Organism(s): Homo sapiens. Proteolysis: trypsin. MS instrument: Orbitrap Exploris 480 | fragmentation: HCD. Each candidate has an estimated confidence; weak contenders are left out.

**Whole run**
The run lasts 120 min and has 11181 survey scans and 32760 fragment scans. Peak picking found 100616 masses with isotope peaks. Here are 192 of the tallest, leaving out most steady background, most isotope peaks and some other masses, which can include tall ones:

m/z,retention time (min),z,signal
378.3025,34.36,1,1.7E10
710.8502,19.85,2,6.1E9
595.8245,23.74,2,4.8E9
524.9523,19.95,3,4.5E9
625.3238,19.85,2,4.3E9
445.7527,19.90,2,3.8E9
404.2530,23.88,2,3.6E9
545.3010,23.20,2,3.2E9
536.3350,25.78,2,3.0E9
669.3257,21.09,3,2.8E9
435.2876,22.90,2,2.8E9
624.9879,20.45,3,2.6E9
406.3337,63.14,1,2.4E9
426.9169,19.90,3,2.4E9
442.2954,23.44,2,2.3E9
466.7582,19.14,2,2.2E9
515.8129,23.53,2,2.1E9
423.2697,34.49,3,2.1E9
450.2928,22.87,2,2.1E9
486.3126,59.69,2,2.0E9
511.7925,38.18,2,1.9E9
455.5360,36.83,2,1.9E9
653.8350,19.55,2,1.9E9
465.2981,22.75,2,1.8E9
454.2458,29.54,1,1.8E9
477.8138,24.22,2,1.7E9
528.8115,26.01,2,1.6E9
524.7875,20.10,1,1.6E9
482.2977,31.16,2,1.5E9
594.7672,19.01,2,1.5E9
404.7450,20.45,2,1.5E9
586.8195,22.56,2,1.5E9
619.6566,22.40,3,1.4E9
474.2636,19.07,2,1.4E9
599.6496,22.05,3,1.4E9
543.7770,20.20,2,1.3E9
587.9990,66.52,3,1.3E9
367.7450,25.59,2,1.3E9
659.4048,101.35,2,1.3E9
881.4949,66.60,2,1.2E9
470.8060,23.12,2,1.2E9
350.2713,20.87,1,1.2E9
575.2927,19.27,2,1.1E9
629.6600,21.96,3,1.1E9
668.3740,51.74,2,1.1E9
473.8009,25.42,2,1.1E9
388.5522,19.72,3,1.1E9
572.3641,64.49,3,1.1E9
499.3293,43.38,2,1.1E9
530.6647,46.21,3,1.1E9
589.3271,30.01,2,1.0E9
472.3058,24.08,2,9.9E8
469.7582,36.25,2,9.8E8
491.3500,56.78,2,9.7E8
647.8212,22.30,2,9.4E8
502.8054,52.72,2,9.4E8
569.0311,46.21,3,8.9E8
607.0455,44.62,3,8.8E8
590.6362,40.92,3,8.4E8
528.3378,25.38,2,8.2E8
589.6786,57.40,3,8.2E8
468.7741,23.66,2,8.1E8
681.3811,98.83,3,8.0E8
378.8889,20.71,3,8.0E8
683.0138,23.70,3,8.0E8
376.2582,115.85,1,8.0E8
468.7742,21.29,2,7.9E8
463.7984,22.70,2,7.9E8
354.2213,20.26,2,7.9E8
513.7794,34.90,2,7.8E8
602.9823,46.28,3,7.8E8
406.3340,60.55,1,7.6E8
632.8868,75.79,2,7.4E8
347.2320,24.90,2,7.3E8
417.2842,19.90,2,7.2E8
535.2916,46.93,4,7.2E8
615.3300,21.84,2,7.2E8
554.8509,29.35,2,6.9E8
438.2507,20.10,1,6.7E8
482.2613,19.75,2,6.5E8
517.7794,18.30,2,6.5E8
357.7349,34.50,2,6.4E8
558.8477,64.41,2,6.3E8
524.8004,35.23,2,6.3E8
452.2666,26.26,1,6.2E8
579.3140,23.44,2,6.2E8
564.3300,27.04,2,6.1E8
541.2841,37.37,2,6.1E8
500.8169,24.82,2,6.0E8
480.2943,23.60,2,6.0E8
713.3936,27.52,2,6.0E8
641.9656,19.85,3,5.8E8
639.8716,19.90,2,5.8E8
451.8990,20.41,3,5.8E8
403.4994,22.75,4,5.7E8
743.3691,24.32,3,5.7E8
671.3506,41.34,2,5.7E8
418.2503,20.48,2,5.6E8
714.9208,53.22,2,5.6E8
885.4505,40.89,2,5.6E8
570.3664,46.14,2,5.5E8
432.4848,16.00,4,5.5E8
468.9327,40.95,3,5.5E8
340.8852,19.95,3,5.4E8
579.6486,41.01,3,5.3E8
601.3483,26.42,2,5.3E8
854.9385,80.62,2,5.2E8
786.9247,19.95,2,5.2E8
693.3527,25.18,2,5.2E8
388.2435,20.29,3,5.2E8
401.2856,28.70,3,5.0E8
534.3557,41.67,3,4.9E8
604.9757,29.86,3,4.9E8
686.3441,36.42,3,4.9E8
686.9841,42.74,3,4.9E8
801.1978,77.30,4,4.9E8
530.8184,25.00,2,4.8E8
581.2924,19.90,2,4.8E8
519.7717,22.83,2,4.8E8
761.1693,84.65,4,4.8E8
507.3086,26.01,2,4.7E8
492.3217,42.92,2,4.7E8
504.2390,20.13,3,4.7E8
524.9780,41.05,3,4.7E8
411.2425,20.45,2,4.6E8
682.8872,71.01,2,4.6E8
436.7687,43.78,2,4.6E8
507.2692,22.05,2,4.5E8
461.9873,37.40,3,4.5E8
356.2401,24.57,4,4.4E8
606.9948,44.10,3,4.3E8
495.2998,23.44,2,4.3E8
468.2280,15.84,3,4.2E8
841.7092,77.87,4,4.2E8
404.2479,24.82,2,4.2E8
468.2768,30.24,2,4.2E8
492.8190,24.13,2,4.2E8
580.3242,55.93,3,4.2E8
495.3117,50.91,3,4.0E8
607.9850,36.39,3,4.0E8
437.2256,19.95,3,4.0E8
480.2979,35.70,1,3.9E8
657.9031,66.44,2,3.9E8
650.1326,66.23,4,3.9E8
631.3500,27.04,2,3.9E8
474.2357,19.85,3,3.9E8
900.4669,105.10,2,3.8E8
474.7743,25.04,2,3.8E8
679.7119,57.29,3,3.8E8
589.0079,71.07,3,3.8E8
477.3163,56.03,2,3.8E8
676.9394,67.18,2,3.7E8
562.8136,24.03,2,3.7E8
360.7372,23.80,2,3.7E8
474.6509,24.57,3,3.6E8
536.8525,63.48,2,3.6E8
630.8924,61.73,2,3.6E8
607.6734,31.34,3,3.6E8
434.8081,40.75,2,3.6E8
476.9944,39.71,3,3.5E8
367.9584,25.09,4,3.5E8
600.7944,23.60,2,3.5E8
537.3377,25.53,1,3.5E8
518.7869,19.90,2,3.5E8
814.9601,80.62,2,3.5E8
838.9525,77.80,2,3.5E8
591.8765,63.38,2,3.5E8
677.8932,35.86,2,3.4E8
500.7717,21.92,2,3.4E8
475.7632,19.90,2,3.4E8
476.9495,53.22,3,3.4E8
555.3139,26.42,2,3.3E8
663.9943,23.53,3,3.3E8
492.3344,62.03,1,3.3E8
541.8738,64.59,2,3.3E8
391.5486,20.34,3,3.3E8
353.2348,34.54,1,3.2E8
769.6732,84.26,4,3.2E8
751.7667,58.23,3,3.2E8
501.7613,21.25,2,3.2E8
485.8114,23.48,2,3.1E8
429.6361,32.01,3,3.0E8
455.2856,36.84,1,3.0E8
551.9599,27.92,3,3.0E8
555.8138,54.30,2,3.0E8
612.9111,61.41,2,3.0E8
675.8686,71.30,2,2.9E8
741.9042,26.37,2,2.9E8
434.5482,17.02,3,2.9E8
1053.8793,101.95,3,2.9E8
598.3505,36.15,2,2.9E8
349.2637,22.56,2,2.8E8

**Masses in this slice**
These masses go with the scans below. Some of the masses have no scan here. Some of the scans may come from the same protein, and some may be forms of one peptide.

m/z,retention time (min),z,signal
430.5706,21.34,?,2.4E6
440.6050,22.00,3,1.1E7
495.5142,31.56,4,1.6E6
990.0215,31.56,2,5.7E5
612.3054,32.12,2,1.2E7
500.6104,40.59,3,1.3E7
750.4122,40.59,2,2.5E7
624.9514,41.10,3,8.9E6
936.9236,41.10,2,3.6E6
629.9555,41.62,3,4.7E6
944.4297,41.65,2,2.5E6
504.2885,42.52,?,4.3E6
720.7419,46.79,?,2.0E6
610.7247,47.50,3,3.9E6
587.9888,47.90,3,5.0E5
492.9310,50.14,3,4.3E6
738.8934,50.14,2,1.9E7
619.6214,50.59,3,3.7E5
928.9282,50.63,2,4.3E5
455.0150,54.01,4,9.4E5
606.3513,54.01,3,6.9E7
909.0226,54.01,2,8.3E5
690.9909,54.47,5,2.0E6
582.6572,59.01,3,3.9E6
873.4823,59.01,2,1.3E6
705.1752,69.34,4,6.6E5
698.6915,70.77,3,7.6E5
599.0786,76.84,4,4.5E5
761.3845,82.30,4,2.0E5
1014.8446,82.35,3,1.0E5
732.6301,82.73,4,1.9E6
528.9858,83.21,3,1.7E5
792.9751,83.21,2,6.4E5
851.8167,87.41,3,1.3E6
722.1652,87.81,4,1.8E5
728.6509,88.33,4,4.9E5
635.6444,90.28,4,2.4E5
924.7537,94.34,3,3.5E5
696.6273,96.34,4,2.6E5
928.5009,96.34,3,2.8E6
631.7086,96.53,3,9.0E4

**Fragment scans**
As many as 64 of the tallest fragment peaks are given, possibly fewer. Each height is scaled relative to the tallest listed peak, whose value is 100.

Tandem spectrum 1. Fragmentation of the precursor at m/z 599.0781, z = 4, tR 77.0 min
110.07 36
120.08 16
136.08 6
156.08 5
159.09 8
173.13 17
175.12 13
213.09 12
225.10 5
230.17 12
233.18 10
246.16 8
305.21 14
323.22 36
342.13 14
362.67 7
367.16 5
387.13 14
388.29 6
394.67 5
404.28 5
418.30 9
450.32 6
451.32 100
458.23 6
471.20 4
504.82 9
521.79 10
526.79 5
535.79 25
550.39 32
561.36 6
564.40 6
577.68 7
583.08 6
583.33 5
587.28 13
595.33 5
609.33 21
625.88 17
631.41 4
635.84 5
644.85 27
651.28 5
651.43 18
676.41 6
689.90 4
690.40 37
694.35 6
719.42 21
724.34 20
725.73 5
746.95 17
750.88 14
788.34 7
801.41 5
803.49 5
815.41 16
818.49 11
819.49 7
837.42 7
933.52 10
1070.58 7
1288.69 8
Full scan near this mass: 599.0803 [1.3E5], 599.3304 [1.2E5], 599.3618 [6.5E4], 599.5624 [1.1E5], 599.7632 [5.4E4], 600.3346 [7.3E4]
Peptide matches:
#1 (tmtpro)-K(tmtpro)QE(me)LEEILHEM(ox)EAR, probability 85%
Source protein: Myosin-11 (MYH11, P35749)
Identified fragments: 175.12 is y1 +R | 246.16 is y2 +A | 651.28 is y5 +EM(ox)E | 788.34 is y6 +H | 394.67 is y6++ | 504.82 is b3++ +(tmtpro)-K(tmtpro)QE(me) | 561.36 is b4++ +L | 625.88 is b5++ +E | 690.40 is b6++ +E | 746.95 is b7++ +I | 803.49 is b8++ +L | 458.23 is y4-CH4SO | 587.28 is y5-CH4SO | 724.34 is y6-CH4SO | 362.67 is y6-CH4SO++ | 837.42 is y7-CH4SO | 583.08 is precursor-CH4SO++++ | 110.07 is Imm-H | 305.21 is intact tag | 583.33 is precursor-CH4SO++++ iso1

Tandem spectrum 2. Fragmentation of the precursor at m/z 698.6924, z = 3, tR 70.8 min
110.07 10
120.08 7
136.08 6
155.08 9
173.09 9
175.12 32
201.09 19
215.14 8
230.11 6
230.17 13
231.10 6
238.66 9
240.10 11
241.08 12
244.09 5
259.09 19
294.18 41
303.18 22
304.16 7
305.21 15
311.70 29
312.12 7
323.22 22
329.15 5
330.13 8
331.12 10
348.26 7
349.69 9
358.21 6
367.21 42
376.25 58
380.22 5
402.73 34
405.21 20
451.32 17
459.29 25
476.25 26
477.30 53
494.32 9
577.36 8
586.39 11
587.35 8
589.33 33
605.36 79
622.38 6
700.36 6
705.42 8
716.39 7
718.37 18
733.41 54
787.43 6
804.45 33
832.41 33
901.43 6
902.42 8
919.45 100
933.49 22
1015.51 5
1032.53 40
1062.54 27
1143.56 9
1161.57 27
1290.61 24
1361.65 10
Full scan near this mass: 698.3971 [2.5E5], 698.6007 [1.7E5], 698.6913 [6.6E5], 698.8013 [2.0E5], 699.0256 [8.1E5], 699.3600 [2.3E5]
Peptide matches:
#1 (tmtpro)-ATQQAEQ(deam)LSNELATER, probability 99%
Source protein: Myosin-11 (MYH11, P35749)
Identified fragments: 175.12 is y1 +R | 304.16 is y2 +E | 405.21 is y3 +T | 476.25 is y4 +A | 589.33 is y5 +L | 718.37 is y6 +E | 832.41 is y7 +N | 919.45 is y8 +S | 1032.53 is y9 +L | 1161.57 is y10 +Q(deam) | 1290.61 is y11 +E | 1361.65 is y12 +A | 376.25 is b1 +(tmtpro)-A | 477.30 is b2 +T | 605.36 is b3 +Q | 733.41 is b4 +Q | 804.45 is b5 +A | 933.49 is b6 +E | 1062.54 is b7 +Q(deam) | 230.11 is y4-NH3++ | 700.36 is y6-H2O | 901.43 is y8-H2O | 902.42 is y8-NH3 | 1015.51 is y9-NH3 | 1143.56 is y10-H2O | 459.29 is b2-H2O | 587.35 is b3-H2O | 716.39 is b4-NH3 | 787.43 is b5-NH3 | 348.26 is a1 | 577.36 is a3 | 705.42 is a4 | 155.08 is int. AT-H2O | 173.09 is int. AT | 201.09 is int. AE | 231.10 is int. TE | 241.08 is int. EQ(deam)-H2O | 244.09 is int. NE | 259.09 is int. EQ(deam) | 312.12 is int. AEQ(deam)-H2O | 329.15 is int. QAE | 330.13 is int. AEQ(deam) | 331.12 is int. SNE | 305.21 is intact tag

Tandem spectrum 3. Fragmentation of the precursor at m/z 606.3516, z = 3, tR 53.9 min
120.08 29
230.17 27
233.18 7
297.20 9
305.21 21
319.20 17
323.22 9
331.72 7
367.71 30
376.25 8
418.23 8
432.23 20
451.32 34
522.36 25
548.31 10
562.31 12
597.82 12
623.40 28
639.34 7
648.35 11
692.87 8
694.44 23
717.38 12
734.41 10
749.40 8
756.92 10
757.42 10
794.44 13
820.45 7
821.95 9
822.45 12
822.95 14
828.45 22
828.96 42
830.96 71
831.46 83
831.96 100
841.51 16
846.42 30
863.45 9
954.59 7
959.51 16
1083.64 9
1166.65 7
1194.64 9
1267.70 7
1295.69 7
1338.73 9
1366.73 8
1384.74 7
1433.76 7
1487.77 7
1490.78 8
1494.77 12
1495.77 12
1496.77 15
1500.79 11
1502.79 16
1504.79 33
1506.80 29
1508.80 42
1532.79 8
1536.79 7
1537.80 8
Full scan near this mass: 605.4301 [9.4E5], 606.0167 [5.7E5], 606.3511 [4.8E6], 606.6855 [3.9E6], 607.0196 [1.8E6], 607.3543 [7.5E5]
Peptide matches:
#1 (tmtpro)-ASRDEIFATAK(tmtpro), probability 99%
Source protein: Myosin-11 (MYH11, P35749)
Identified fragments: 451.32 is y1 +K(tmtpro) | 522.36 is y2 +A | 623.40 is y3 +T | 694.44 is y4 +A | 841.51 is y5 +F | 954.59 is y6 +I | 1083.64 is y7 +E | 376.25 is b1 +(tmtpro)-A | 734.41 is b4 +SRD | 367.71 is b4++ | 863.45 is b5 +E | 432.23 is b5++ | 562.31 is b7++ +IF | 1194.64 is b8 +A | 597.82 is b8++ | 1295.69 is b9 +T | 648.35 is b9++ | 1366.73 is b10 +A | 717.38 is b4-NH3 | 846.42 is b5-NH3 | 959.51 is b6-NH3 | 639.34 is b9-H2O++ | 1166.65 is a8 | 1267.70 is a9 | 1338.73 is a10 | 120.08 is Imm-F | 305.21 is intact tag

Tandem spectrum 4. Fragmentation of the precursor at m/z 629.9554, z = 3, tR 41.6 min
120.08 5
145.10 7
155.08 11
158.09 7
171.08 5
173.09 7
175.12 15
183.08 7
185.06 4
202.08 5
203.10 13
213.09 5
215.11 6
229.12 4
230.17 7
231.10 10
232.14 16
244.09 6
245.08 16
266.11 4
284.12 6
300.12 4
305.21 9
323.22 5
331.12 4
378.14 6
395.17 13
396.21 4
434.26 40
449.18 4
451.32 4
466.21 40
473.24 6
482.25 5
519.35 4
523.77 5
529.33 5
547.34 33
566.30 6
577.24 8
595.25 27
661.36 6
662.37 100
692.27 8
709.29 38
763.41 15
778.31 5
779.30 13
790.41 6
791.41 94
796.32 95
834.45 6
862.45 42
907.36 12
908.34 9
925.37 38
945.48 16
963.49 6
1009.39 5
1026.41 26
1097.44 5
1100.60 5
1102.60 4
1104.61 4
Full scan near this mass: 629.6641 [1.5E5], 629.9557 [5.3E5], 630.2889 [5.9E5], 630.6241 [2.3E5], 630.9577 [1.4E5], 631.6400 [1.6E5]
Peptide matches:
#1 (tmtpro)-ELDEATESNEAM(diox)GR, probability 90%
Source protein: Myosin-11 (MYH11, P35749)
Identified fragments: 175.12 is y1 +R | 232.14 is y2 +G | 395.17 is y3 +M(diox) | 466.21 is y4 +A | 595.25 is y5 +E | 709.29 is y6 +N | 796.32 is y7 +S | 925.37 is y8 +E | 1026.41 is y9 +T | 1097.44 is y10 +A | 434.26 is b1 +(tmtpro)-E | 547.34 is b2 +L | 662.37 is b3 +D | 791.41 is b4 +E | 862.45 is b5 +A | 963.49 is b6 +T | 158.09 is y1-NH3 | 215.11 is y2-NH3 | 378.14 is y3-NH3 | 449.18 is y4-NH3 | 577.24 is y5-H2O | 692.27 is y6-NH3 | 778.31 is y7-H2O | 779.30 is y7-NH3 | 907.36 is y8-H2O | 908.34 is y8-NH3 | 1009.39 is y9-NH3 | 529.33 is b2-H2O | 945.48 is b6-H2O | 519.35 is a2 | 763.41 is a4 | 834.45 is a5 | 145.10 is int. AT-CO | 155.08 is int. AT-H2O | 173.09 is int. AT | 202.08 is int. SN | 203.10 is int. TE-CO | 213.09 is int. TE-H2O | 229.12 is int. LD | 231.10 is int. TE | 244.09 is int. NE | 245.08 is int. DE | 331.12 is int. ESN | 305.21 is intact tag

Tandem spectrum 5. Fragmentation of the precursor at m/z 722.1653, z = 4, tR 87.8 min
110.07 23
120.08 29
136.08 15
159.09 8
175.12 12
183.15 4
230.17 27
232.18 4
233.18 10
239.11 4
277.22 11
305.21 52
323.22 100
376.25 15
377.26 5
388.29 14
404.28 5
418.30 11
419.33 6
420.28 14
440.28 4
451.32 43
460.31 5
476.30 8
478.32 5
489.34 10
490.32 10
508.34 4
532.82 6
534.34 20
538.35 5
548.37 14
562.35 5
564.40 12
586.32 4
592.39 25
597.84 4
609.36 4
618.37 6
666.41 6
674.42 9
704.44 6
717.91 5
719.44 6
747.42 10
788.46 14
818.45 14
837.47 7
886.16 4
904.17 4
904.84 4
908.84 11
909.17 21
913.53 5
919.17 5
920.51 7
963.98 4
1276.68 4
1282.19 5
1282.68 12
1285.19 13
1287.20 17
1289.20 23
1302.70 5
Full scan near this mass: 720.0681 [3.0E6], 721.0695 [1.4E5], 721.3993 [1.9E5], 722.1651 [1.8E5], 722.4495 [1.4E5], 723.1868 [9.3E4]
Peptide matches:
#1 (tmtpro)-ALEEALEAK(tmtpro)EELERTNK(tmtpro), probability 99%
Source protein: Myosin-11 (MYH11, P35749)
Identified fragments: 451.32 is y1 +K(tmtpro) | 666.41 is y3 +TN | 532.82 is y6++ +LER | 913.53 is y10++ | 609.36 is y10+++ | 837.47 is y16+++ | 376.25 is b1 +(tmtpro)-A | 489.34 is b2 +L | 618.37 is b3 +E | 747.42 is b4 +E | 818.45 is b5 +A | 717.91 is precursor-NH3++++ | 305.21 is intact tag

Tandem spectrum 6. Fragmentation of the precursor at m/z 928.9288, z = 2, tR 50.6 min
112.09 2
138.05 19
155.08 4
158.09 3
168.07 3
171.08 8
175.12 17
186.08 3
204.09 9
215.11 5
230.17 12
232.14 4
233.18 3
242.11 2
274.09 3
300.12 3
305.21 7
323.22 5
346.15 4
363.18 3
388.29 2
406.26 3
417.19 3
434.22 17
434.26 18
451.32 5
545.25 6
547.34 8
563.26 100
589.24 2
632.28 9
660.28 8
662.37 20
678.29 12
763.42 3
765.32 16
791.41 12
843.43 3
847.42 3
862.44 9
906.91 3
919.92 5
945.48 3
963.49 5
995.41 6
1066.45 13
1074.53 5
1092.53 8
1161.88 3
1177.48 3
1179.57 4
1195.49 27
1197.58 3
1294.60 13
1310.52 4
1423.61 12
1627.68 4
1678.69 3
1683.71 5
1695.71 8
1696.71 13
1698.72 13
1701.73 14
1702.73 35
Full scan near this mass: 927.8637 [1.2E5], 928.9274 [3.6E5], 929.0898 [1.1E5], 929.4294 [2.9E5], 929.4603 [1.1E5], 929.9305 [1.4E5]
Against scan 4, the neutral mass is about 31.00 Da lighter. The peaks in common include scan 4's b1, b2, b3, b4, b5, b6, y1 and y2. Moved by the same mass: scan 4's y6 to 678.29, y7 to 765.32, y9 to 995.41, y10 to 1066.45.
Peptide matches:
#1 (tmtpro)-ELDEATESN(deam)EAMGR, probability 99%
Source protein: Myosin-11 (MYH11, P35749)
Identified fragments: 175.12 is y1 +R | 232.14 is y2 +G | 363.18 is y3 +M | 434.22 is y4 +A | 563.26 is y5 +E | 678.29 is y6 +N(deam) | 765.32 is y7 +S | 995.41 is y9 +TE | 1066.45 is y10 +A | 1195.49 is y11 +E | 1310.52 is y12 +D | 434.26 is b1 +(tmtpro)-E | 547.34 is b2 +L | 662.37 is b3 +D | 791.41 is b4 +E | 862.44 is b5 +A | 963.49 is b6 +T | 1092.53 is b7 +E | 1179.57 is b8 +S | 1294.60 is b9 +N(deam) | 158.09 is y1-NH3 | 215.11 is y2-NH3 | 346.15 is y3-NH3 | 417.19 is y4-NH3 | 545.25 is y5-H2O | 660.28 is y6-H2O | 1177.48 is y11-H2O | 589.24 is y11-H2O++ | 945.48 is b6-H2O | 1074.53 is b7-H2O | 406.26 is a1 | 763.42 is a4 | 919.92 is precursor-H2O++ | 112.09 is Imm-R-NH3 | 305.21 is intact tag

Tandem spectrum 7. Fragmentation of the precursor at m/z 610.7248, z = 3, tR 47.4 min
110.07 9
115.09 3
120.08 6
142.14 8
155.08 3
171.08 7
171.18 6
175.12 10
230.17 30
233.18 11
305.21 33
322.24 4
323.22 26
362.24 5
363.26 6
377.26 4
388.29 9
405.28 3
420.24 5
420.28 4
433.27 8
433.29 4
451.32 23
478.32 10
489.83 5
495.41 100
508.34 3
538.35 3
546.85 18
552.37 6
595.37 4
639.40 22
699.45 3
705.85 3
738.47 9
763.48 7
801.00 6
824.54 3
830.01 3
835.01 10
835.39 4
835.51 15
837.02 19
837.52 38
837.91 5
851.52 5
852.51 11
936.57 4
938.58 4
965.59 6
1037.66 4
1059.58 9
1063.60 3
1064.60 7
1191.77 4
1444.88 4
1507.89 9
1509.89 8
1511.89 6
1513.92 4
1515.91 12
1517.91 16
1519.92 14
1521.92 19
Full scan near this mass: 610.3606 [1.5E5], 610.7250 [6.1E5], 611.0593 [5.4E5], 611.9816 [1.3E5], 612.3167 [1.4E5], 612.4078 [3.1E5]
Peptide matches:
#1 (tmtpro)-QK(tmtpro)LNVSTK(tmtpro), probability 99%
Source protein: Myosin-11 (MYH11, P35749)
Identified fragments: 451.32 is y1 +K(tmtpro) | 552.37 is y2 +T | 639.40 is y3 +S | 738.47 is y4 +V | 852.51 is y5 +N | 965.59 is y6 +L | 699.45 is y7++ +K(tmtpro) | 433.27 is b1 +(tmtpro)-Q | 433.29 is b2++ +K(tmtpro) | 489.83 is b3++ +L | 546.85 is b4++ +N | 1191.77 is b5 +V | 405.28 is a1 | 305.21 is intact tag

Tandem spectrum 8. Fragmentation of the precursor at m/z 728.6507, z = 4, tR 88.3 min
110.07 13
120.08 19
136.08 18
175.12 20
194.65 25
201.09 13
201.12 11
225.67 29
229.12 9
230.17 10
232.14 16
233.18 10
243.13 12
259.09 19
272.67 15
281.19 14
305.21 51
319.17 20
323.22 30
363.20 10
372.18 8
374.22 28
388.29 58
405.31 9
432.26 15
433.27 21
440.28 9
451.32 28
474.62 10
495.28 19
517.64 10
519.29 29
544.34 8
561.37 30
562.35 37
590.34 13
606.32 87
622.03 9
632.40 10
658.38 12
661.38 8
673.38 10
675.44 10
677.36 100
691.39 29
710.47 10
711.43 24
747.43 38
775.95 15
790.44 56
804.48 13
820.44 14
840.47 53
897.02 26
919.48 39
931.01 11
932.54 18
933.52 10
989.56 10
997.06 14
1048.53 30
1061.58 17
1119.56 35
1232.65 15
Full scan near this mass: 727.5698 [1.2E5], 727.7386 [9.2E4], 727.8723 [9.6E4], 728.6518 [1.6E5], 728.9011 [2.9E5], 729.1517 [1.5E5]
Peptide matches:
#1 K(tmtpro)QADLEK(tmtpro)EELAEELASSLSGR, probability 65%
#2 (tmtpro)-KQADLEK(tmtpro)EELAEELASSLSGR, probability 35%
Too few site-determining ions to place the modification firmly.
Source protein: Myosin-11 (MYH11, P35749)
Identified fragments under the best match: 175.12 is y1 +R | 232.14 is y2 +G | 319.17 is y3 +S | 432.26 is y4 +L | 519.29 is y5 +S | 606.32 is y6 +S | 677.36 is y7 +A | 790.44 is y8 +L | 919.48 is y9 +E | 1048.53 is y10 +E | 1119.56 is y11 +A | 1232.65 is y12 +L | 561.37 is b2 +K(tmtpro)Q | 281.19 is b2++ | 632.40 is b3 +A | 747.43 is b4 +D | 374.22 is b4++ | 989.56 is b6 +LE | 495.28 is b6++ | 711.43 is b7++ +K(tmtpro) | 474.62 is b7+++ | 775.95 is b8++ +E | 517.64 is b8+++ | 840.47 is b9++ +E | 897.02 is b10++ +L | 932.54 is b11++ +A | 622.03 is b11+++ | 997.06 is b12++ +E | 1061.58 is b13++ +E | 544.34 is b2-NH3 | 272.67 is b2-NH3++ | 405.31 is a1 | 201.09 is int. AE | 201.12 is int. SL | 229.12 is int. DL | 243.13 is int. LE | 259.09 is int. EE | 372.18 is int. EEL | 562.35 is int. EK(tmtpro) | 673.38 is int. EK(tmtpro)E-H2O | 675.44 is int. LEK(tmtpro) | 691.39 is int. EK(tmtpro)E | 804.48 is int. LEK(tmtpro)E | 820.44 is int. EK(tmtpro)EE | 305.21 is intact tag

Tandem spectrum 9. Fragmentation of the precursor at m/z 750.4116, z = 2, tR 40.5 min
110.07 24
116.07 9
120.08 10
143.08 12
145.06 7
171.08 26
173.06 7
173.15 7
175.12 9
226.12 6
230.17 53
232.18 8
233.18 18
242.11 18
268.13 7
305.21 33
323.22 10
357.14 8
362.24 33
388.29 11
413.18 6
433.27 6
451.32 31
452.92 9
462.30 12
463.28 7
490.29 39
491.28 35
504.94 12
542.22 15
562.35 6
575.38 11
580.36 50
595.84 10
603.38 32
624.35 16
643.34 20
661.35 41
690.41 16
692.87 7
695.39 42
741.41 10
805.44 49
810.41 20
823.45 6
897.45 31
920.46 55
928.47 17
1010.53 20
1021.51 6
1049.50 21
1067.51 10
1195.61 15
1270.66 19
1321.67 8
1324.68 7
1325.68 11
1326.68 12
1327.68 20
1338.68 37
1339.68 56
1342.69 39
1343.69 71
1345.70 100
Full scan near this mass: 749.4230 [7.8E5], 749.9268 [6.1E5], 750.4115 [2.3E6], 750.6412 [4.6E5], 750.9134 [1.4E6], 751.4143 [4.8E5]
Peptide matches:
#1 (tmtpro)-GQLSDDEK(tmtpro), probability 99%
Source protein: Myosin-11 (MYH11, P35749)
Identified fragments: 451.32 is y1 +K(tmtpro) | 580.36 is y2 +E | 695.39 is y3 +D | 810.41 is y4 +D | 897.45 is y5 +S | 1010.53 is y6 +L | 362.24 is b1 +(tmtpro)-G | 490.29 is b2 +Q | 603.38 is b3 +L | 690.41 is b4 +S | 805.44 is b5 +D | 920.46 is b6 +D | 1049.50 is b7 +E | 562.35 is y2-H2O | 462.30 is a2 | 575.38 is a3 | 1021.51 is a7 | 741.41 is precursor-H2O++ | 305.21 is intact tag

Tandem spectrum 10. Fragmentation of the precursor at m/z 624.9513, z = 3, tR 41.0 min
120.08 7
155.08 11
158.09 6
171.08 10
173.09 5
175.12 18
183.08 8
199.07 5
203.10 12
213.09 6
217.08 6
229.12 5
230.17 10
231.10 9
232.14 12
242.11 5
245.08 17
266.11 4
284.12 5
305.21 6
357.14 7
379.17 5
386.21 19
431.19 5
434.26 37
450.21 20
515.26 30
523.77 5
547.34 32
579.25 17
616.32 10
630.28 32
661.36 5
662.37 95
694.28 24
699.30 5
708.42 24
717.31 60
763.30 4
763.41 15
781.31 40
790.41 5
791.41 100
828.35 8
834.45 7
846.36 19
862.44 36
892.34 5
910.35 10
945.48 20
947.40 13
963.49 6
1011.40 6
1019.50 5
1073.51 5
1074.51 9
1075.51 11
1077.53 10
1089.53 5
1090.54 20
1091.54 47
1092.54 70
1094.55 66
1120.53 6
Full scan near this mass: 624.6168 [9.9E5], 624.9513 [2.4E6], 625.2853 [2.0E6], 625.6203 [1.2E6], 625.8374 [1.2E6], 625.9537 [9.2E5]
Compared with scan 6, the neutral mass is about 15.99 Da heavier. Shared peaks include that scan's b2, b3, b4, b5, b6, b7, y1 and y2. Shifted by that mass: scan 6's y3 to 379.17, y4 to 450.21, y5 to 579.25, y6 to 694.28, y7 to 781.31.
Peptide matches:
#1 (tmtpro)-ELDEATESN(deam)EAM(ox)GR, probability 99%
Source protein: Myosin-11 (MYH11, P35749)
Identified fragments: 175.12 is y1 +R | 232.14 is y2 +G | 379.17 is y3 +M(ox) | 450.21 is y4 +A | 579.25 is y5 +E | 694.28 is y6 +N(deam) | 781.31 is y7 +S | 910.35 is y8 +E | 1011.40 is y9 +T | 434.26 is b1 +(tmtpro)-E | 547.34 is b2 +L | 662.37 is b3 +D | 791.41 is b4 +E | 862.44 is b5 +A | 963.49 is b6 +T | 1092.54 is b7 +E | 158.09 is y1-NH3 | 386.21 is y4-CH4SO | 515.26 is y5-CH4SO | 630.28 is y6-CH4SO | 717.31 is y7-CH4SO | 763.30 is y7-H2O | 846.36 is y8-CH4SO | 892.34 is y8-H2O | 947.40 is y9-CH4SO | 945.48 is b6-H2O | 763.41 is a4 | 834.45 is a5 | 155.08 is int. AT-H2O | 173.09 is int. AT | 199.07 is int. ES-H2O | 203.10 is int. TE-CO | 213.09 is int. TE-H2O | 217.08 is int. ES | 229.12 is int. LD | 231.10 is int. TE | 245.08 is int. DE | 305.21 is intact tag

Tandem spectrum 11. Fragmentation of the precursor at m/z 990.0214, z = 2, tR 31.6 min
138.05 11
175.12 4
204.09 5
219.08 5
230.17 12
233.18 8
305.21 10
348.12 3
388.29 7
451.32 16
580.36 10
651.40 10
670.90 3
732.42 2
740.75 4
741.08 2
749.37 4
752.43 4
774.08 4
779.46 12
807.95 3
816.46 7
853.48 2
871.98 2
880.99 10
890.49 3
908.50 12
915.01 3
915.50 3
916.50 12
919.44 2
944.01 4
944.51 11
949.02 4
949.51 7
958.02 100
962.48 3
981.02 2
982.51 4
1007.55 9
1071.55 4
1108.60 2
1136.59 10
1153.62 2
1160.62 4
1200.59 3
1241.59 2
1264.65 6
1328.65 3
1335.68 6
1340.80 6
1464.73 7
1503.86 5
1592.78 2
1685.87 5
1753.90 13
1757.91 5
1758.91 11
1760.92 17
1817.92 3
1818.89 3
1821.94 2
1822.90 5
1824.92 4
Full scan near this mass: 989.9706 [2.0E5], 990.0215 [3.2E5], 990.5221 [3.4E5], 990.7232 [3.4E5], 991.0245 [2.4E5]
Peptide matches:
#1 M(ox)AEQYK(tmtpro)EQAEK(tmtpro), probability 99%
Source protein: Myosin-11 (MYH11, P35749)
Identified fragments: 451.32 is y1 +K(tmtpro) | 580.36 is y2 +E | 651.40 is y3 +A | 779.46 is y4 +Q | 908.50 is y5 +E | 1340.80 is y6 +K(tmtpro) | 670.90 is y6++ | 1503.86 is y7 +Y | 752.43 is y7++ | 816.46 is y8++ +Q | 880.99 is y9++ +E | 916.50 is y10++ +A | 219.08 is b2 +M(ox)A | 348.12 is b3 +E | 1071.55 is b6 +QYK(tmtpro) | 1200.59 is b7 +E | 1328.65 is b8 +Q | 890.49 is y5-H2O | 807.95 is y8-NH3++ | 871.98 is y9-H2O++ | 1007.55 is b6-CH4SO | 1136.59 is b7-CH4SO | 1264.65 is b8-CH4SO | 1335.68 is b9-CH4SO | 1464.73 is b10-CH4SO | 958.02 is precursor-CH4SO++ | 981.02 is precursor-H2O++ | 853.48 is int. EQYK(tmtpro) | 305.21 is intact tag

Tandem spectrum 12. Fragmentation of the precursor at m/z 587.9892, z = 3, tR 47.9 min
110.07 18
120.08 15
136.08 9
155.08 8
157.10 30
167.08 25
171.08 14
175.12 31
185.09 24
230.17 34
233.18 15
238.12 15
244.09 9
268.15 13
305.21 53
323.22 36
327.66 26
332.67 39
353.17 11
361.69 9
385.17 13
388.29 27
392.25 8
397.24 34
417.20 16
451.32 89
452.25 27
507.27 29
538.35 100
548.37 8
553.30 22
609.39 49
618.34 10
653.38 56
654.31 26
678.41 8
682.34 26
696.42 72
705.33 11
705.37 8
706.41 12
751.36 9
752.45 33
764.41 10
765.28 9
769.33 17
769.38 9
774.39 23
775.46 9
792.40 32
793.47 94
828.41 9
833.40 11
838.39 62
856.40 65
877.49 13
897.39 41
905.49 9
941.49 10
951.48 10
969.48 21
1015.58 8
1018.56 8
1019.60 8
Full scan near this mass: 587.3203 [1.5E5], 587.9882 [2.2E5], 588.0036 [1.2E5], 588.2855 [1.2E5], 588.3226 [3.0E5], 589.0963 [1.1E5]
Peptide matches:
#1 (tmtpro)-M(ox)TESSLPSASK(tmtpro), probability 99%
Source protein: Myosin-11 (MYH11, P35749)
Identified fragments: 451.32 is y1 +K(tmtpro) | 538.35 is y2 +S | 609.39 is y3 +A | 696.42 is y4 +S | 793.47 is y5 +P | 397.24 is y5++ | 452.25 is b1 +(tmtpro)-M(ox) | 553.30 is b2 +T | 682.34 is b3 +E | 856.40 is b5 +SS | 969.48 is b6 +L | 678.41 is y4-H2O | 775.46 is y5-H2O | 618.34 is b3-CH4SO | 705.37 is b4-CH4SO | 751.36 is b4-H2O | 792.40 is b5-CH4SO | 838.39 is b5-H2O | 905.49 is b6-CH4SO | 951.48 is b6-H2O | 828.41 is a5 | 941.49 is a6 | 157.10 is int. PS-CO | 167.08 is int. PS-H2O | 185.09 is int. PS | 305.21 is intact tag

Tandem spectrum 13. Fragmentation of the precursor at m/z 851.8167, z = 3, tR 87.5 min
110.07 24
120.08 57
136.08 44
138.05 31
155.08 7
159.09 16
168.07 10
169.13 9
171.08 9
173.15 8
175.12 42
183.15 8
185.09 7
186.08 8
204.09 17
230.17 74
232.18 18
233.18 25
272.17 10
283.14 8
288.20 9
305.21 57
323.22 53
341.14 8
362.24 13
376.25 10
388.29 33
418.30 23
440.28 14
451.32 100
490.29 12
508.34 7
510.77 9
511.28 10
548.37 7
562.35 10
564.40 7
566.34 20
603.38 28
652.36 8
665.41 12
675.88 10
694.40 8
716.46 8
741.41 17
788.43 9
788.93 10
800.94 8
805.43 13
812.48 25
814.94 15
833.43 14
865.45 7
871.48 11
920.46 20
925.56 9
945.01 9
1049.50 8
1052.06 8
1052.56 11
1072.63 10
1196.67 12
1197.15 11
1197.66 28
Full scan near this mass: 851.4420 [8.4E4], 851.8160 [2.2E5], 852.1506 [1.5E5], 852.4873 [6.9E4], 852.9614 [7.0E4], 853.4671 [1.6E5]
Relative to scan 9, the neutral mass is about 1053.62 Da heavier. Shared peaks include scan 9's b1, b2, b3, b5, b6, b7 and y1.
Peptide matches:
#1 (tmtpro)-GQLSDDEK(tmtpro)FLFVDK(tmtpro), probability 99%
Source protein: Myosin-11 (MYH11, P35749)
Identified fragments: 451.32 is y1 +K(tmtpro) | 566.34 is y2 +D | 665.41 is y3 +V | 812.48 is y4 +F | 925.56 is y5 +L | 1072.63 is y6 +F | 362.24 is b1 +(tmtpro)-G | 490.29 is b2 +Q | 603.38 is b3 +L | 805.43 is b5 +SD | 920.46 is b6 +D | 1049.50 is b7 +E | 741.41 is b8++ +K(tmtpro) | 814.94 is b9++ +F | 871.48 is b10++ +L | 945.01 is b11++ +F | 1052.06 is b13++ +VD | 120.08 is Imm-F | 305.21 is intact tag | 1052.56 is b13++ iso1

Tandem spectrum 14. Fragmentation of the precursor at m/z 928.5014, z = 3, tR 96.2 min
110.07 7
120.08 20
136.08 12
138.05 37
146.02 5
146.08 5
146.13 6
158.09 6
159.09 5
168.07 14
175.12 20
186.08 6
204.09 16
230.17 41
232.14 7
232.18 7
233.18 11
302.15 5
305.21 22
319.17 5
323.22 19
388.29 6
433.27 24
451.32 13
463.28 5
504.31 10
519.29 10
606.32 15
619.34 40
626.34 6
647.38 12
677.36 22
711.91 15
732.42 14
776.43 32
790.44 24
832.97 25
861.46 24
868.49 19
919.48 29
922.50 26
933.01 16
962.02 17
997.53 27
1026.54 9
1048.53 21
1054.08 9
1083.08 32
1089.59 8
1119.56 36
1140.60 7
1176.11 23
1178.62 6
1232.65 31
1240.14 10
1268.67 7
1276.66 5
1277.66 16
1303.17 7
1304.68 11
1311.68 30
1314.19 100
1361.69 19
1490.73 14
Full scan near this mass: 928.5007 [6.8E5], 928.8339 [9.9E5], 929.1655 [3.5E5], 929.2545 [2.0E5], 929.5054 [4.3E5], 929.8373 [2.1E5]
Peptide matches:
#1 (tmtpro)-QADLEK(tmtpro)EELAEELASSLSGR, probability 99%
Source protein: Myosin-11 (MYH11, P35749)
Identified fragments: 175.12 is y1 +R | 232.14 is y2 +G | 319.17 is y3 +S | 519.29 is y5 +SL | 606.32 is y6 +S | 677.36 is y7 +A | 790.44 is y8 +L | 919.48 is y9 +E | 1048.53 is y10 +E | 1119.56 is y11 +A | 1232.65 is y12 +L | 1361.69 is y13 +E | 1490.73 is y14 +E | 962.02 is y15++ +K(tmtpro) | 1026.54 is y16++ +E | 1083.08 is y17++ +L | 1140.60 is y18++ +D | 1176.11 is y19++ +A | 433.27 is b1 +(tmtpro)-Q | 504.31 is b2 +A | 619.34 is b3 +D | 732.42 is b4 +L | 861.46 is b5 +E | 647.38 is b6++ +K(tmtpro) | 711.91 is b7++ +E | 776.43 is b8++ +E | 832.97 is b9++ +L | 868.49 is b10++ +A | 933.01 is b11++ +E | 997.53 is b12++ +E | 1054.08 is b13++ +L | 1089.59 is b14++ +A | 158.09 is y1-NH3 | 302.15 is y3-NH3 | 922.50 is precursor-H2O+++ | 305.21 is intact tag

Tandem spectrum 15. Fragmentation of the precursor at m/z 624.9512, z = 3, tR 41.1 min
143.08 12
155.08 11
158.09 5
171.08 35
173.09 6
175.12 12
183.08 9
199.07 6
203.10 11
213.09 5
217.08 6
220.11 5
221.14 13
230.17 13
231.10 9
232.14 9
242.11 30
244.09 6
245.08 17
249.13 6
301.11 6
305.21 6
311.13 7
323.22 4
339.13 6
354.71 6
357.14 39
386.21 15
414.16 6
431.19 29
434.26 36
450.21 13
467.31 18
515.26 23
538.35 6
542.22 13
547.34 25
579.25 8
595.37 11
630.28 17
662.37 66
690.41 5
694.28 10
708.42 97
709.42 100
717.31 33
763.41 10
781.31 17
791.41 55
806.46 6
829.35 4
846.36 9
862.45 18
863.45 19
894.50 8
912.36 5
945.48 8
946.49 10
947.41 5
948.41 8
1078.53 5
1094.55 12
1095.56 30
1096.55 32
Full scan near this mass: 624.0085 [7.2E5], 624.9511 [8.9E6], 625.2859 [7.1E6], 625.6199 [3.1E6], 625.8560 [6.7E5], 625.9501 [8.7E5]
Same precursor as scan 10 and at about the same time. Recurring here: scan 10's b4, b5, y1, y2, y4, y5, y6 and y7.
Peptide matches:
#1 (tmtpro)-ELDEATESN(deam)EAM(ox)GR, probability 99%
Source protein: Myosin-11 (MYH11, P35749)
Identified fragments: 175.12 is y1 +R | 232.14 is y2 +G | 450.21 is y4 +AM(ox) | 579.25 is y5 +E | 694.28 is y6 +N(deam) | 781.31 is y7 +S | 434.26 is b1 +(tmtpro)-E | 547.34 is b2 +L | 662.37 is b3 +D | 791.41 is b4 +E | 862.45 is b5 +A | 158.09 is y1-NH3 | 386.21 is y4-CH4SO | 515.26 is y5-CH4SO | 630.28 is y6-CH4SO | 339.13 is y6-NH3++ | 717.31 is y7-CH4SO | 846.36 is y8-CH4SO | 947.41 is y9-CH4SO | 945.48 is b6-H2O | 763.41 is a4 | 305.21 is intact tag | 863.45 is b5 iso1 | 946.49 is b6-H2O iso1

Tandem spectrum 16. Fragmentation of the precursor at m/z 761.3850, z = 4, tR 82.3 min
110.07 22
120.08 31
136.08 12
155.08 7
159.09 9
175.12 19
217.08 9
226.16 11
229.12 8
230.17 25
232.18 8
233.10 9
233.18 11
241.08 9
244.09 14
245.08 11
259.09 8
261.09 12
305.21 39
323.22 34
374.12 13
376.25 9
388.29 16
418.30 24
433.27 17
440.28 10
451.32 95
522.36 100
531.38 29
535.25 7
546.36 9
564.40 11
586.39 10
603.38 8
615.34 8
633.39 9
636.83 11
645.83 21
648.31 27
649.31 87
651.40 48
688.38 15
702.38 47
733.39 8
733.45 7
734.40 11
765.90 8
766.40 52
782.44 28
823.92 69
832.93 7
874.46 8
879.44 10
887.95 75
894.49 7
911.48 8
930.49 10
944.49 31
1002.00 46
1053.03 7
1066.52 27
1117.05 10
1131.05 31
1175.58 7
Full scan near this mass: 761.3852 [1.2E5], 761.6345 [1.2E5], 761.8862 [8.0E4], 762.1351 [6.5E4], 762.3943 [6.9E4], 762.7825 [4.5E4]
Peptide matches:
#1 (tmtpro)-QLEEERNSLQDQLDEEMEAK(tmtpro), probability 99%
Source protein: Myosin-11 (MYH11, P35749)
Identified fragments: 451.32 is y1 +K(tmtpro) | 226.16 is y1++ | 522.36 is y2 +A | 651.40 is y3 +E | 782.44 is y4 +M | 911.48 is y5 +E | 433.27 is b1 +(tmtpro)-Q | 546.36 is b2 +L | 645.83 is b8++ | 702.38 is b9++ +L | 766.40 is b10++ +Q | 823.92 is b11++ +D | 887.95 is b12++ +Q | 944.49 is b13++ +L | 1002.00 is b14++ +D | 1066.52 is b15++ +E | 1131.05 is b16++ +E | 633.39 is y3-H2O | 636.83 is b8-H2O++ | 879.44 is b12-NH3++ | 217.08 is int. DE-CO | 229.12 is int. LD | 233.10 is int. EM-CO | 241.08 is int. EE-H2O | 244.09 is int. QD | 245.08 is int. DE | 259.09 is int. EE | 261.09 is int. EM | 374.12 is int. DEE | 305.21 is intact tag

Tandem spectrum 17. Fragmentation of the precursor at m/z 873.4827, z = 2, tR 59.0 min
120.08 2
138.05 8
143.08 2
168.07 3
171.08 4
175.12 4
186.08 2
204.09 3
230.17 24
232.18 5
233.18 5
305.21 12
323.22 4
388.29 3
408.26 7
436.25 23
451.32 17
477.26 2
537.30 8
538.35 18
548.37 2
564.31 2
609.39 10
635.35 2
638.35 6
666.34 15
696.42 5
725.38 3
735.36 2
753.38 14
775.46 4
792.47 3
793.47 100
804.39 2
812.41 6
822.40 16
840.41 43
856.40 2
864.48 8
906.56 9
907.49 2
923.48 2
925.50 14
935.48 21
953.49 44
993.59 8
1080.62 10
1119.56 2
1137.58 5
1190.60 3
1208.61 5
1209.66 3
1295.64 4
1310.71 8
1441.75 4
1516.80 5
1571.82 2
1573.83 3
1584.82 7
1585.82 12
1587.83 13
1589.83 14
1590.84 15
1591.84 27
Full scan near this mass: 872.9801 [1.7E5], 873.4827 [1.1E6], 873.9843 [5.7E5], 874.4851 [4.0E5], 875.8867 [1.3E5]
Against scan 12, the neutral mass is about 15.99 Da lighter. The peaks in common include that scan's y1, y2, y3, y4 and y5. Moved by the same mass: scan 12's b1 to 436.25, b2 to 537.30, b3 to 666.34, b5 to 840.41, b6 to 953.49.
Peptide matches:
#1 (tmtpro)-MTESSLPSASK(tmtpro), probability 99%
Source protein: Myosin-11 (MYH11, P35749)
Identified fragments: 451.32 is y1 +K(tmtpro) | 538.35 is y2 +S | 609.39 is y3 +A | 696.42 is y4 +S | 793.47 is y5 +P | 906.56 is y6 +L | 993.59 is y7 +S | 1080.62 is y8 +S | 1209.66 is y9 +E | 1310.71 is y10 +T | 436.25 is b1 +(tmtpro)-M | 537.30 is b2 +T | 666.34 is b3 +E | 753.38 is b4 +S | 840.41 is b5 +S | 953.49 is b6 +L | 1137.58 is b8 +PS | 1208.61 is b9 +A | 1295.64 is b10 +S | 775.46 is y5-H2O | 735.36 is b4-H2O | 822.40 is b5-H2O | 935.48 is b6-H2O | 1119.56 is b8-H2O | 1190.60 is b9-H2O | 408.26 is a1 | 638.35 is a3 | 725.38 is a4 | 812.41 is a5 | 925.50 is a6 | 864.48 is precursor-H2O++ | 305.21 is intact tag

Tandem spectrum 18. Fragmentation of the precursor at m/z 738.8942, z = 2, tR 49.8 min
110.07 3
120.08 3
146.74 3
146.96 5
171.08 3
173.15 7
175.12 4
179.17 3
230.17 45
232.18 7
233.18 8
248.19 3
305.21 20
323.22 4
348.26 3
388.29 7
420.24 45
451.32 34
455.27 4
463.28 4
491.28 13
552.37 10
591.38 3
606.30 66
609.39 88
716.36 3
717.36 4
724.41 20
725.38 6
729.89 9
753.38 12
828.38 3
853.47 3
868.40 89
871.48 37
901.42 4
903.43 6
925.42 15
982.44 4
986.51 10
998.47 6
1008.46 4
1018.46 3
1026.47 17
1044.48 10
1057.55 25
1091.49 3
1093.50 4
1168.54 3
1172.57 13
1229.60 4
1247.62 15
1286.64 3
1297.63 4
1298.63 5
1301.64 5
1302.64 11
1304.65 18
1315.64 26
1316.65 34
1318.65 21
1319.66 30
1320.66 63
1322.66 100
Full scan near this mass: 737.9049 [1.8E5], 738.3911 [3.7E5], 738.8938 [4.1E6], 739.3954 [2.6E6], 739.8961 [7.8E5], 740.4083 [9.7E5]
Peptide matches:
#1 (tmtpro)-DADFN(deam)GTK(tmtpro), probability 99%
Source protein: Myosin-11 (MYH11, P35749)
Identified fragments: 451.32 is y1 +K(tmtpro) | 552.37 is y2 +T | 609.39 is y3 +G | 724.41 is y4 +N(deam) | 871.48 is y5 +F | 986.51 is y6 +D | 1057.55 is y7 +A | 420.24 is b1 +(tmtpro)-D | 491.28 is b2 +A | 606.30 is b3 +D | 753.38 is b4 +F | 868.40 is b5 +N(deam) | 925.42 is b6 +G | 1026.47 is b7 +T | 591.38 is y3-H2O | 853.47 is y5-H2O | 1008.46 is b7-H2O | 463.28 is a2 | 725.38 is a4 | 998.47 is a7 | 729.89 is precursor-H2O++ | 120.08 is Imm-F | 305.21 is intact tag

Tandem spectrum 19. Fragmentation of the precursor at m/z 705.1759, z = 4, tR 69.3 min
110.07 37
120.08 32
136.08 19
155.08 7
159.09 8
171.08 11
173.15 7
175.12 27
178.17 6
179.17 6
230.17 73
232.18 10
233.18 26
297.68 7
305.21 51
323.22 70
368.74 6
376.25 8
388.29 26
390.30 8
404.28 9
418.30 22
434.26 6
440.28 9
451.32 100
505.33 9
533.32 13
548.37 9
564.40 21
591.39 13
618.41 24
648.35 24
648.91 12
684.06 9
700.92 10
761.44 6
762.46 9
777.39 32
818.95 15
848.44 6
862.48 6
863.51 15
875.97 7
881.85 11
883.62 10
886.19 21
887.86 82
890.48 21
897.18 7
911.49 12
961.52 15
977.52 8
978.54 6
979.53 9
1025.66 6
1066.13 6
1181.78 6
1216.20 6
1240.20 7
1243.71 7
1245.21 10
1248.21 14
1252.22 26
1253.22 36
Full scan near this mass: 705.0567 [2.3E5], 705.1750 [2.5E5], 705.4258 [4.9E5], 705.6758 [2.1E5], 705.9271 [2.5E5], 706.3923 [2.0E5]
Peptide matches:
#1 (tmtpro)-LDDEIAQK(tmtpro)N(deam)NALK(tmtpro)K(tmtpro), probability 99%
Source protein: Myosin-11 (MYH11, P35749)
Identified fragments: 451.32 is y1 +K(tmtpro) | 883.62 is y2 +K(tmtpro) | 1181.78 is y5 +NAL | 591.39 is y5++ | 648.91 is y6++ +N(deam) | 762.46 is y12+++ | 418.30 is b1 +(tmtpro)-L | 533.32 is b2 +D | 648.35 is b3 +D | 777.39 is b4 +E | 890.48 is b5 +I | 961.52 is b6 +A | 761.44 is b8++ +QK(tmtpro) | 818.95 is b9++ +N(deam) | 875.97 is b10++ +N | 911.49 is b11++ +A | 390.30 is a1 | 505.33 is a2 | 862.48 is a5 | 700.92 is precursor-NH3++++ | 305.21 is intact tag

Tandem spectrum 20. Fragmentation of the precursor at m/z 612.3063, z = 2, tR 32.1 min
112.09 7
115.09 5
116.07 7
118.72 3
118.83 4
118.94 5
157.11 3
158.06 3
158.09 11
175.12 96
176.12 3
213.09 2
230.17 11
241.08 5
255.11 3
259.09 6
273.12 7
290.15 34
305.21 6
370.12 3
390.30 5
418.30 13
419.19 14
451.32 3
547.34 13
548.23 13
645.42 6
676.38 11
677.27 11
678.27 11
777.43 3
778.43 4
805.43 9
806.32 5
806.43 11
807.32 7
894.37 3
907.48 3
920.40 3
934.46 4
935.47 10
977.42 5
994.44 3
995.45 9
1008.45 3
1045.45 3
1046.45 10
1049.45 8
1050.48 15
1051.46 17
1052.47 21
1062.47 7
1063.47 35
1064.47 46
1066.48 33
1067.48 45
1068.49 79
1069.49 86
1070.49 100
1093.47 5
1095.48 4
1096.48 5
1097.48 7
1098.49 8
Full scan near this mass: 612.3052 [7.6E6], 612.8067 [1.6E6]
Peptide matches:
#1 (tmtpro)-LEEEEDR, probability 99%
Source protein: Myosin-11 (MYH11, P35749)
Identified fragments: 175.12 is y1 +R | 290.15 is y2 +D | 419.19 is y3 +E | 548.23 is y4 +E | 677.27 is y5 +E | 806.32 is y6 +E | 418.30 is b1 +(tmtpro)-L | 547.34 is b2 +E | 676.38 is b3 +E | 805.43 is b4 +E | 934.46 is b5 +E | 157.11 is y1-H2O | 158.09 is y1-NH3 | 273.12 is y2-NH3 | 390.30 is a1 | 777.43 is a4 | 112.09 is Imm-R-NH3 | 305.21 is intact tag

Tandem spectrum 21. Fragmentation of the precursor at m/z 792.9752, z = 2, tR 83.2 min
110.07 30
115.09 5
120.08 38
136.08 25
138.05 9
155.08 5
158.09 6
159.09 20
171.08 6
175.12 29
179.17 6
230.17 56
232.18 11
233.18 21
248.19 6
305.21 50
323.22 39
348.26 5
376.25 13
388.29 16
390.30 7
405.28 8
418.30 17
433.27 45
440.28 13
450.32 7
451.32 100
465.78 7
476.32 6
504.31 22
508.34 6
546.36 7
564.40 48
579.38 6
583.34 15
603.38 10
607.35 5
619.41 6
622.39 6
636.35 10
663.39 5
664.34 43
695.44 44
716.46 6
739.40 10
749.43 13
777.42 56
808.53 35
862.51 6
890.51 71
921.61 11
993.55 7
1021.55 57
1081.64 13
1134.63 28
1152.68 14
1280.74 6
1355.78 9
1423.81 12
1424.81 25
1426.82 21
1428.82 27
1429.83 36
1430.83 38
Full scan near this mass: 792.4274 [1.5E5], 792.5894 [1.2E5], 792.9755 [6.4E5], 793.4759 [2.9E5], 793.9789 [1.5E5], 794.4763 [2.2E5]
Peptide matches:
#1 (tmtpro)-QAC(cam)ILMIK(tmtpro), probability 99%
Source protein: Myosin-11 (MYH11, P35749)
Identified fragments: 451.32 is y1 +K(tmtpro) | 564.40 is y2 +I | 695.44 is y3 +M | 808.53 is y4 +L | 921.61 is y5 +I | 1081.64 is y6 +C(cam) | 1152.68 is y7 +A | 433.27 is b1 +(tmtpro)-Q | 504.31 is b2 +A | 664.34 is b3 +C(cam) | 777.42 is b4 +I | 890.51 is b5 +L | 1021.55 is b6 +M | 1134.63 is b7 +I | 405.28 is a1 | 476.32 is a2 | 636.35 is a3 | 749.43 is a4 | 862.51 is a5 | 993.55 is a6 | 305.21 is intact tag

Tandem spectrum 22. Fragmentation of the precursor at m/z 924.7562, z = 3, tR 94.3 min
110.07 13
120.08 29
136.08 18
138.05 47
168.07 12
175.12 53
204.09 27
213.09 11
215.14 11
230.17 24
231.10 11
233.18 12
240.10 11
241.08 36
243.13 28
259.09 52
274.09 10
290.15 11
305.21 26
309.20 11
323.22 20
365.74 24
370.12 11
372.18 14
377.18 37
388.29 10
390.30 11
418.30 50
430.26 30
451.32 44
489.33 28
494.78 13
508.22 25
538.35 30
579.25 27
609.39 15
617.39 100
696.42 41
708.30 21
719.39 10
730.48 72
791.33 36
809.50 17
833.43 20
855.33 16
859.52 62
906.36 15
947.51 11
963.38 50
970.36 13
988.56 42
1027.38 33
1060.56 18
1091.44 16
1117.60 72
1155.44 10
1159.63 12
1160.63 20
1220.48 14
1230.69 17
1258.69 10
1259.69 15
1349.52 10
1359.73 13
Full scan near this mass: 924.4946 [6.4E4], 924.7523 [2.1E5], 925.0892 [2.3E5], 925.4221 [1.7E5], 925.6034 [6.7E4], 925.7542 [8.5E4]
Peptide matches:
#1 (tmtpro)-IAQLEEELEEEQGN(deam)M(ox)EAMSDR, probability 99%
Source protein: Myosin-11 (MYH11, P35749)
Identified fragments: 175.12 is y1 +R | 290.15 is y2 +D | 377.18 is y3 +S | 508.22 is y4 +M | 579.25 is y5 +A | 708.30 is y6 +E | 855.33 is y7 +M(ox) | 970.36 is y8 +N(deam) | 1027.38 is y9 +G | 1155.44 is y10 +Q | 418.30 is b1 +(tmtpro)-I | 489.33 is b2 +A | 617.39 is b3 +Q | 730.48 is b4 +L | 859.52 is b5 +E | 988.56 is b6 +E | 1117.60 is b7 +E | 1230.69 is b8 +L | 1359.73 is b9 +E | 791.33 is y7-CH4SO | 906.36 is y8-CH4SO | 963.38 is y9-CH4SO | 1091.44 is y10-CH4SO | 1220.48 is y11-CH4SO | 1349.52 is y12-CH4SO | 390.30 is a1 | 215.14 is int. LE-CO | 231.10 is int. EE-CO | 241.08 is int. EE-H2O | 243.13 is int. LE | 259.09 is int. EE | 372.18 is int. LEE | 305.21 is intact tag

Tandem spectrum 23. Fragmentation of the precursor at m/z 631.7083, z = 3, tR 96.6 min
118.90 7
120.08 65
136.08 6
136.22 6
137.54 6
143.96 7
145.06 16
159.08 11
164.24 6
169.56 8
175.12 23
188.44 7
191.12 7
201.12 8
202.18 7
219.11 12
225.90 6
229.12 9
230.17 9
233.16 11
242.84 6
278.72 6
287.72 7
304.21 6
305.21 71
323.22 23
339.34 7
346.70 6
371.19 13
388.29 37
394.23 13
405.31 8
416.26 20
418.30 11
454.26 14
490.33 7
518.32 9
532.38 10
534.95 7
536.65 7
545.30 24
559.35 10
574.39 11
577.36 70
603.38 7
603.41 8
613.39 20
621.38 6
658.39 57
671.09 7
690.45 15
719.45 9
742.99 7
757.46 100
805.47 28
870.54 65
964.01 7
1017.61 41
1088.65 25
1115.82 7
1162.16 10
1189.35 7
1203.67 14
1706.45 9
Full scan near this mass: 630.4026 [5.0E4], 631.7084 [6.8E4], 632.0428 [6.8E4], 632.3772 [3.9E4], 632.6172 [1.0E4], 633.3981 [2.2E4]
Peptide matches:
#1 SGK(tmtpro)LDAFLVLEQLR, probability 99%
Source protein: Myosin-11 (MYH11, P35749)
Identified fragments: 175.12 is y1 +R | 416.26 is y3 +QL | 545.30 is y4 +E | 658.39 is y5 +L | 757.46 is y6 +V | 870.54 is y7 +L | 1017.61 is y8 +F | 1088.65 is y9 +A | 1203.67 is y10 +D | 145.06 is b2 +SG | 577.36 is b3 +K(tmtpro) | 690.45 is b4 +L | 805.47 is b5 +D | 559.35 is b3-H2O | 394.23 is b5-H2O++ | 191.12 is int. AF-CO | 201.12 is int. LD-CO | 219.11 is int. AF | 229.12 is int. LD | 371.19 is int. LEQ | 490.33 is int. GK(tmtpro) | 603.41 is int. GK(tmtpro)L | 120.08 is Imm-F | 305.21 is intact tag

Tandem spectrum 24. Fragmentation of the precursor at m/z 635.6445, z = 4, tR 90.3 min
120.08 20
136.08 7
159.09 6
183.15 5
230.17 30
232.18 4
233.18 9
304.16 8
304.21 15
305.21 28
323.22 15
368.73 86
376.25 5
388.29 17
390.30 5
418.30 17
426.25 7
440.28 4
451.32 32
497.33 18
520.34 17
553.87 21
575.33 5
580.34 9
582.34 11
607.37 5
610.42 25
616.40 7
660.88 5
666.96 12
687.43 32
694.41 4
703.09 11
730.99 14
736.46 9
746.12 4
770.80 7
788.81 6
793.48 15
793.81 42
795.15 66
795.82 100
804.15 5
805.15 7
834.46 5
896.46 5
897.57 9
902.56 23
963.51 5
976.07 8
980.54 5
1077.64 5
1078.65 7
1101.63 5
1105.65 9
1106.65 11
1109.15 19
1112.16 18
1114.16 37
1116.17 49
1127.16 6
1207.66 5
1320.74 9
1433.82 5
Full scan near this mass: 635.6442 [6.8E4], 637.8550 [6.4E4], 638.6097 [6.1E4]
Peptide matches:
#1 (tmtpro)-LK(tmtpro)E(me)ILLQVEDERK(tmtpro), probability 90%
Source protein: Myosin-11 (MYH11, P35749)
Identified fragments: 451.32 is y1 +K(tmtpro) | 304.21 is y2++ +R | 736.46 is y3 +E | 368.73 is y3++ | 426.25 is y4++ +D | 980.54 is y5 +E | 1207.66 is y7 +QV | 1320.74 is y8 +L | 660.88 is y8++ | 1433.82 is y9 +L | 418.30 is b1 +(tmtpro)-L | 497.33 is b3++ +K(tmtpro)E(me) | 553.87 is b4++ +I | 610.42 is b5++ +L | 666.96 is b6++ +L | 730.99 is b7++ +Q | 902.56 is b10++ +VED | 834.46 is y4-NH3 | 963.51 is y5-NH3 | 390.30 is a1 | 305.21 is intact tag

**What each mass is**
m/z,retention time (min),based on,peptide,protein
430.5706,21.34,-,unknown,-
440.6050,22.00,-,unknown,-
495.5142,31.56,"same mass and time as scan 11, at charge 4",M(ox)AEQYK(tmtpro)EQAEK(tmtpro),MYH11
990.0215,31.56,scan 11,M(ox)AEQYK(tmtpro)EQAEK(tmtpro),MYH11
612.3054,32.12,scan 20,(tmtpro)-LEEEEDR,MYH11
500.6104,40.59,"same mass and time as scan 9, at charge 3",(tmtpro)-GQLSDDEK(tmtpro),MYH11
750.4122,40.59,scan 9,(tmtpro)-GQLSDDEK(tmtpro),MYH11
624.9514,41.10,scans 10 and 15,(tmtpro)-ELDEATESN(deam)EAM(ox)GR,MYH11
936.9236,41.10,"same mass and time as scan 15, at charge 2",(tmtpro)-ELDEATESN(deam)EAM(ox)GR,MYH11
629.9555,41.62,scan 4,(tmtpro)-ELDEATESNEAM(diox)GR,MYH11
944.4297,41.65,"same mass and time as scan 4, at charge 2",(tmtpro)-ELDEATESNEAM(diox)GR,MYH11
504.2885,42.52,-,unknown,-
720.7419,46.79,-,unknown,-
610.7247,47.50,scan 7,(tmtpro)-QK(tmtpro)LNVSTK(tmtpro),MYH11
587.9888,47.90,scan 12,(tmtpro)-M(ox)TESSLPSASK(tmtpro),MYH11
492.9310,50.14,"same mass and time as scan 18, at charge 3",(tmtpro)-DADFN(deam)GTK(tmtpro),MYH11
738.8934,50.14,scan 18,(tmtpro)-DADFN(deam)GTK(tmtpro),MYH11
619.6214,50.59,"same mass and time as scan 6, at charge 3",(tmtpro)-ELDEATESN(deam)EAMGR,MYH11
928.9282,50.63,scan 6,(tmtpro)-ELDEATESN(deam)EAMGR,MYH11
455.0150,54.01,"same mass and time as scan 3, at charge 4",(tmtpro)-ASRDEIFATAK(tmtpro),MYH11
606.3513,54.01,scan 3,(tmtpro)-ASRDEIFATAK(tmtpro),MYH11
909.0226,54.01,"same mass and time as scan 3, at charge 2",(tmtpro)-ASRDEIFATAK(tmtpro),MYH11
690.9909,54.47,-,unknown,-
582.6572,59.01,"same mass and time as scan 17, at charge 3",(tmtpro)-MTESSLPSASK(tmtpro),MYH11
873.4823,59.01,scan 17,(tmtpro)-MTESSLPSASK(tmtpro),MYH11
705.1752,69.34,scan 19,(tmtpro)-LDDEIAQK(tmtpro)N(deam)NALK(tmtpro)K(tmtpro),MYH11
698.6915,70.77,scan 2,(tmtpro)-ATQQAEQ(deam)LSNELATER,MYH11
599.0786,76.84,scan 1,(tmtpro)-K(tmtpro)QE(me)LEEILHEM(ox)EAR,MYH11
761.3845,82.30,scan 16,(tmtpro)-QLEEERNSLQDQLDEEMEAK(tmtpro),MYH11
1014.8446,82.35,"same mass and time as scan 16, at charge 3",(tmtpro)-QLEEERNSLQDQLDEEMEAK(tmtpro),MYH11
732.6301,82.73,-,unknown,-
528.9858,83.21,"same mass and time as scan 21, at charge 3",(tmtpro)-QAC(cam)ILMIK(tmtpro),MYH11
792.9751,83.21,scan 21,(tmtpro)-QAC(cam)ILMIK(tmtpro),MYH11
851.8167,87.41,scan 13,(tmtpro)-GQLSDDEK(tmtpro)FLFVDK(tmtpro),MYH11
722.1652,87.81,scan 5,(tmtpro)-ALEEALEAK(tmtpro)EELERTNK(tmtpro),MYH11
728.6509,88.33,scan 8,K(tmtpro)QADLEK(tmtpro)EELAEELASSLSGR (site uncertain),MYH11
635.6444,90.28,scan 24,(tmtpro)-LK(tmtpro)E(me)ILLQVEDERK(tmtpro),MYH11
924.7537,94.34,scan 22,(tmtpro)-IAQLEEELEEEQGN(deam)M(ox)EAMSDR,MYH11
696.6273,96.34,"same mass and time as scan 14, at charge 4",(tmtpro)-QADLEK(tmtpro)EELAEELASSLSGR,MYH11
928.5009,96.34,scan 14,(tmtpro)-QADLEK(tmtpro)EELAEELASSLSGR,MYH11
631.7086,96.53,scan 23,SGK(tmtpro)LDAFLVLEQLR,MYH11

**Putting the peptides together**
- Scans 1, 2, 3, 4, 5, 6, 7, 8, 9, 10, 11, 12, 13, 14, 15, 16, 17, 18, 19, 20, 21, 22, 23 and 24: 20 peptides of Myosin-11 (MYH11, P35749). These scans cover residues 5-18, 634-644, 687-700, 745-752, 917-937, 1099-1112, 1330-1337, 1340-1359, 1491-1507, 1666-1676, 1704-1724, 1738-1758, 1762-1777, 1851-1874, 1906-1919 and 1962-1969 of its 1972 residues.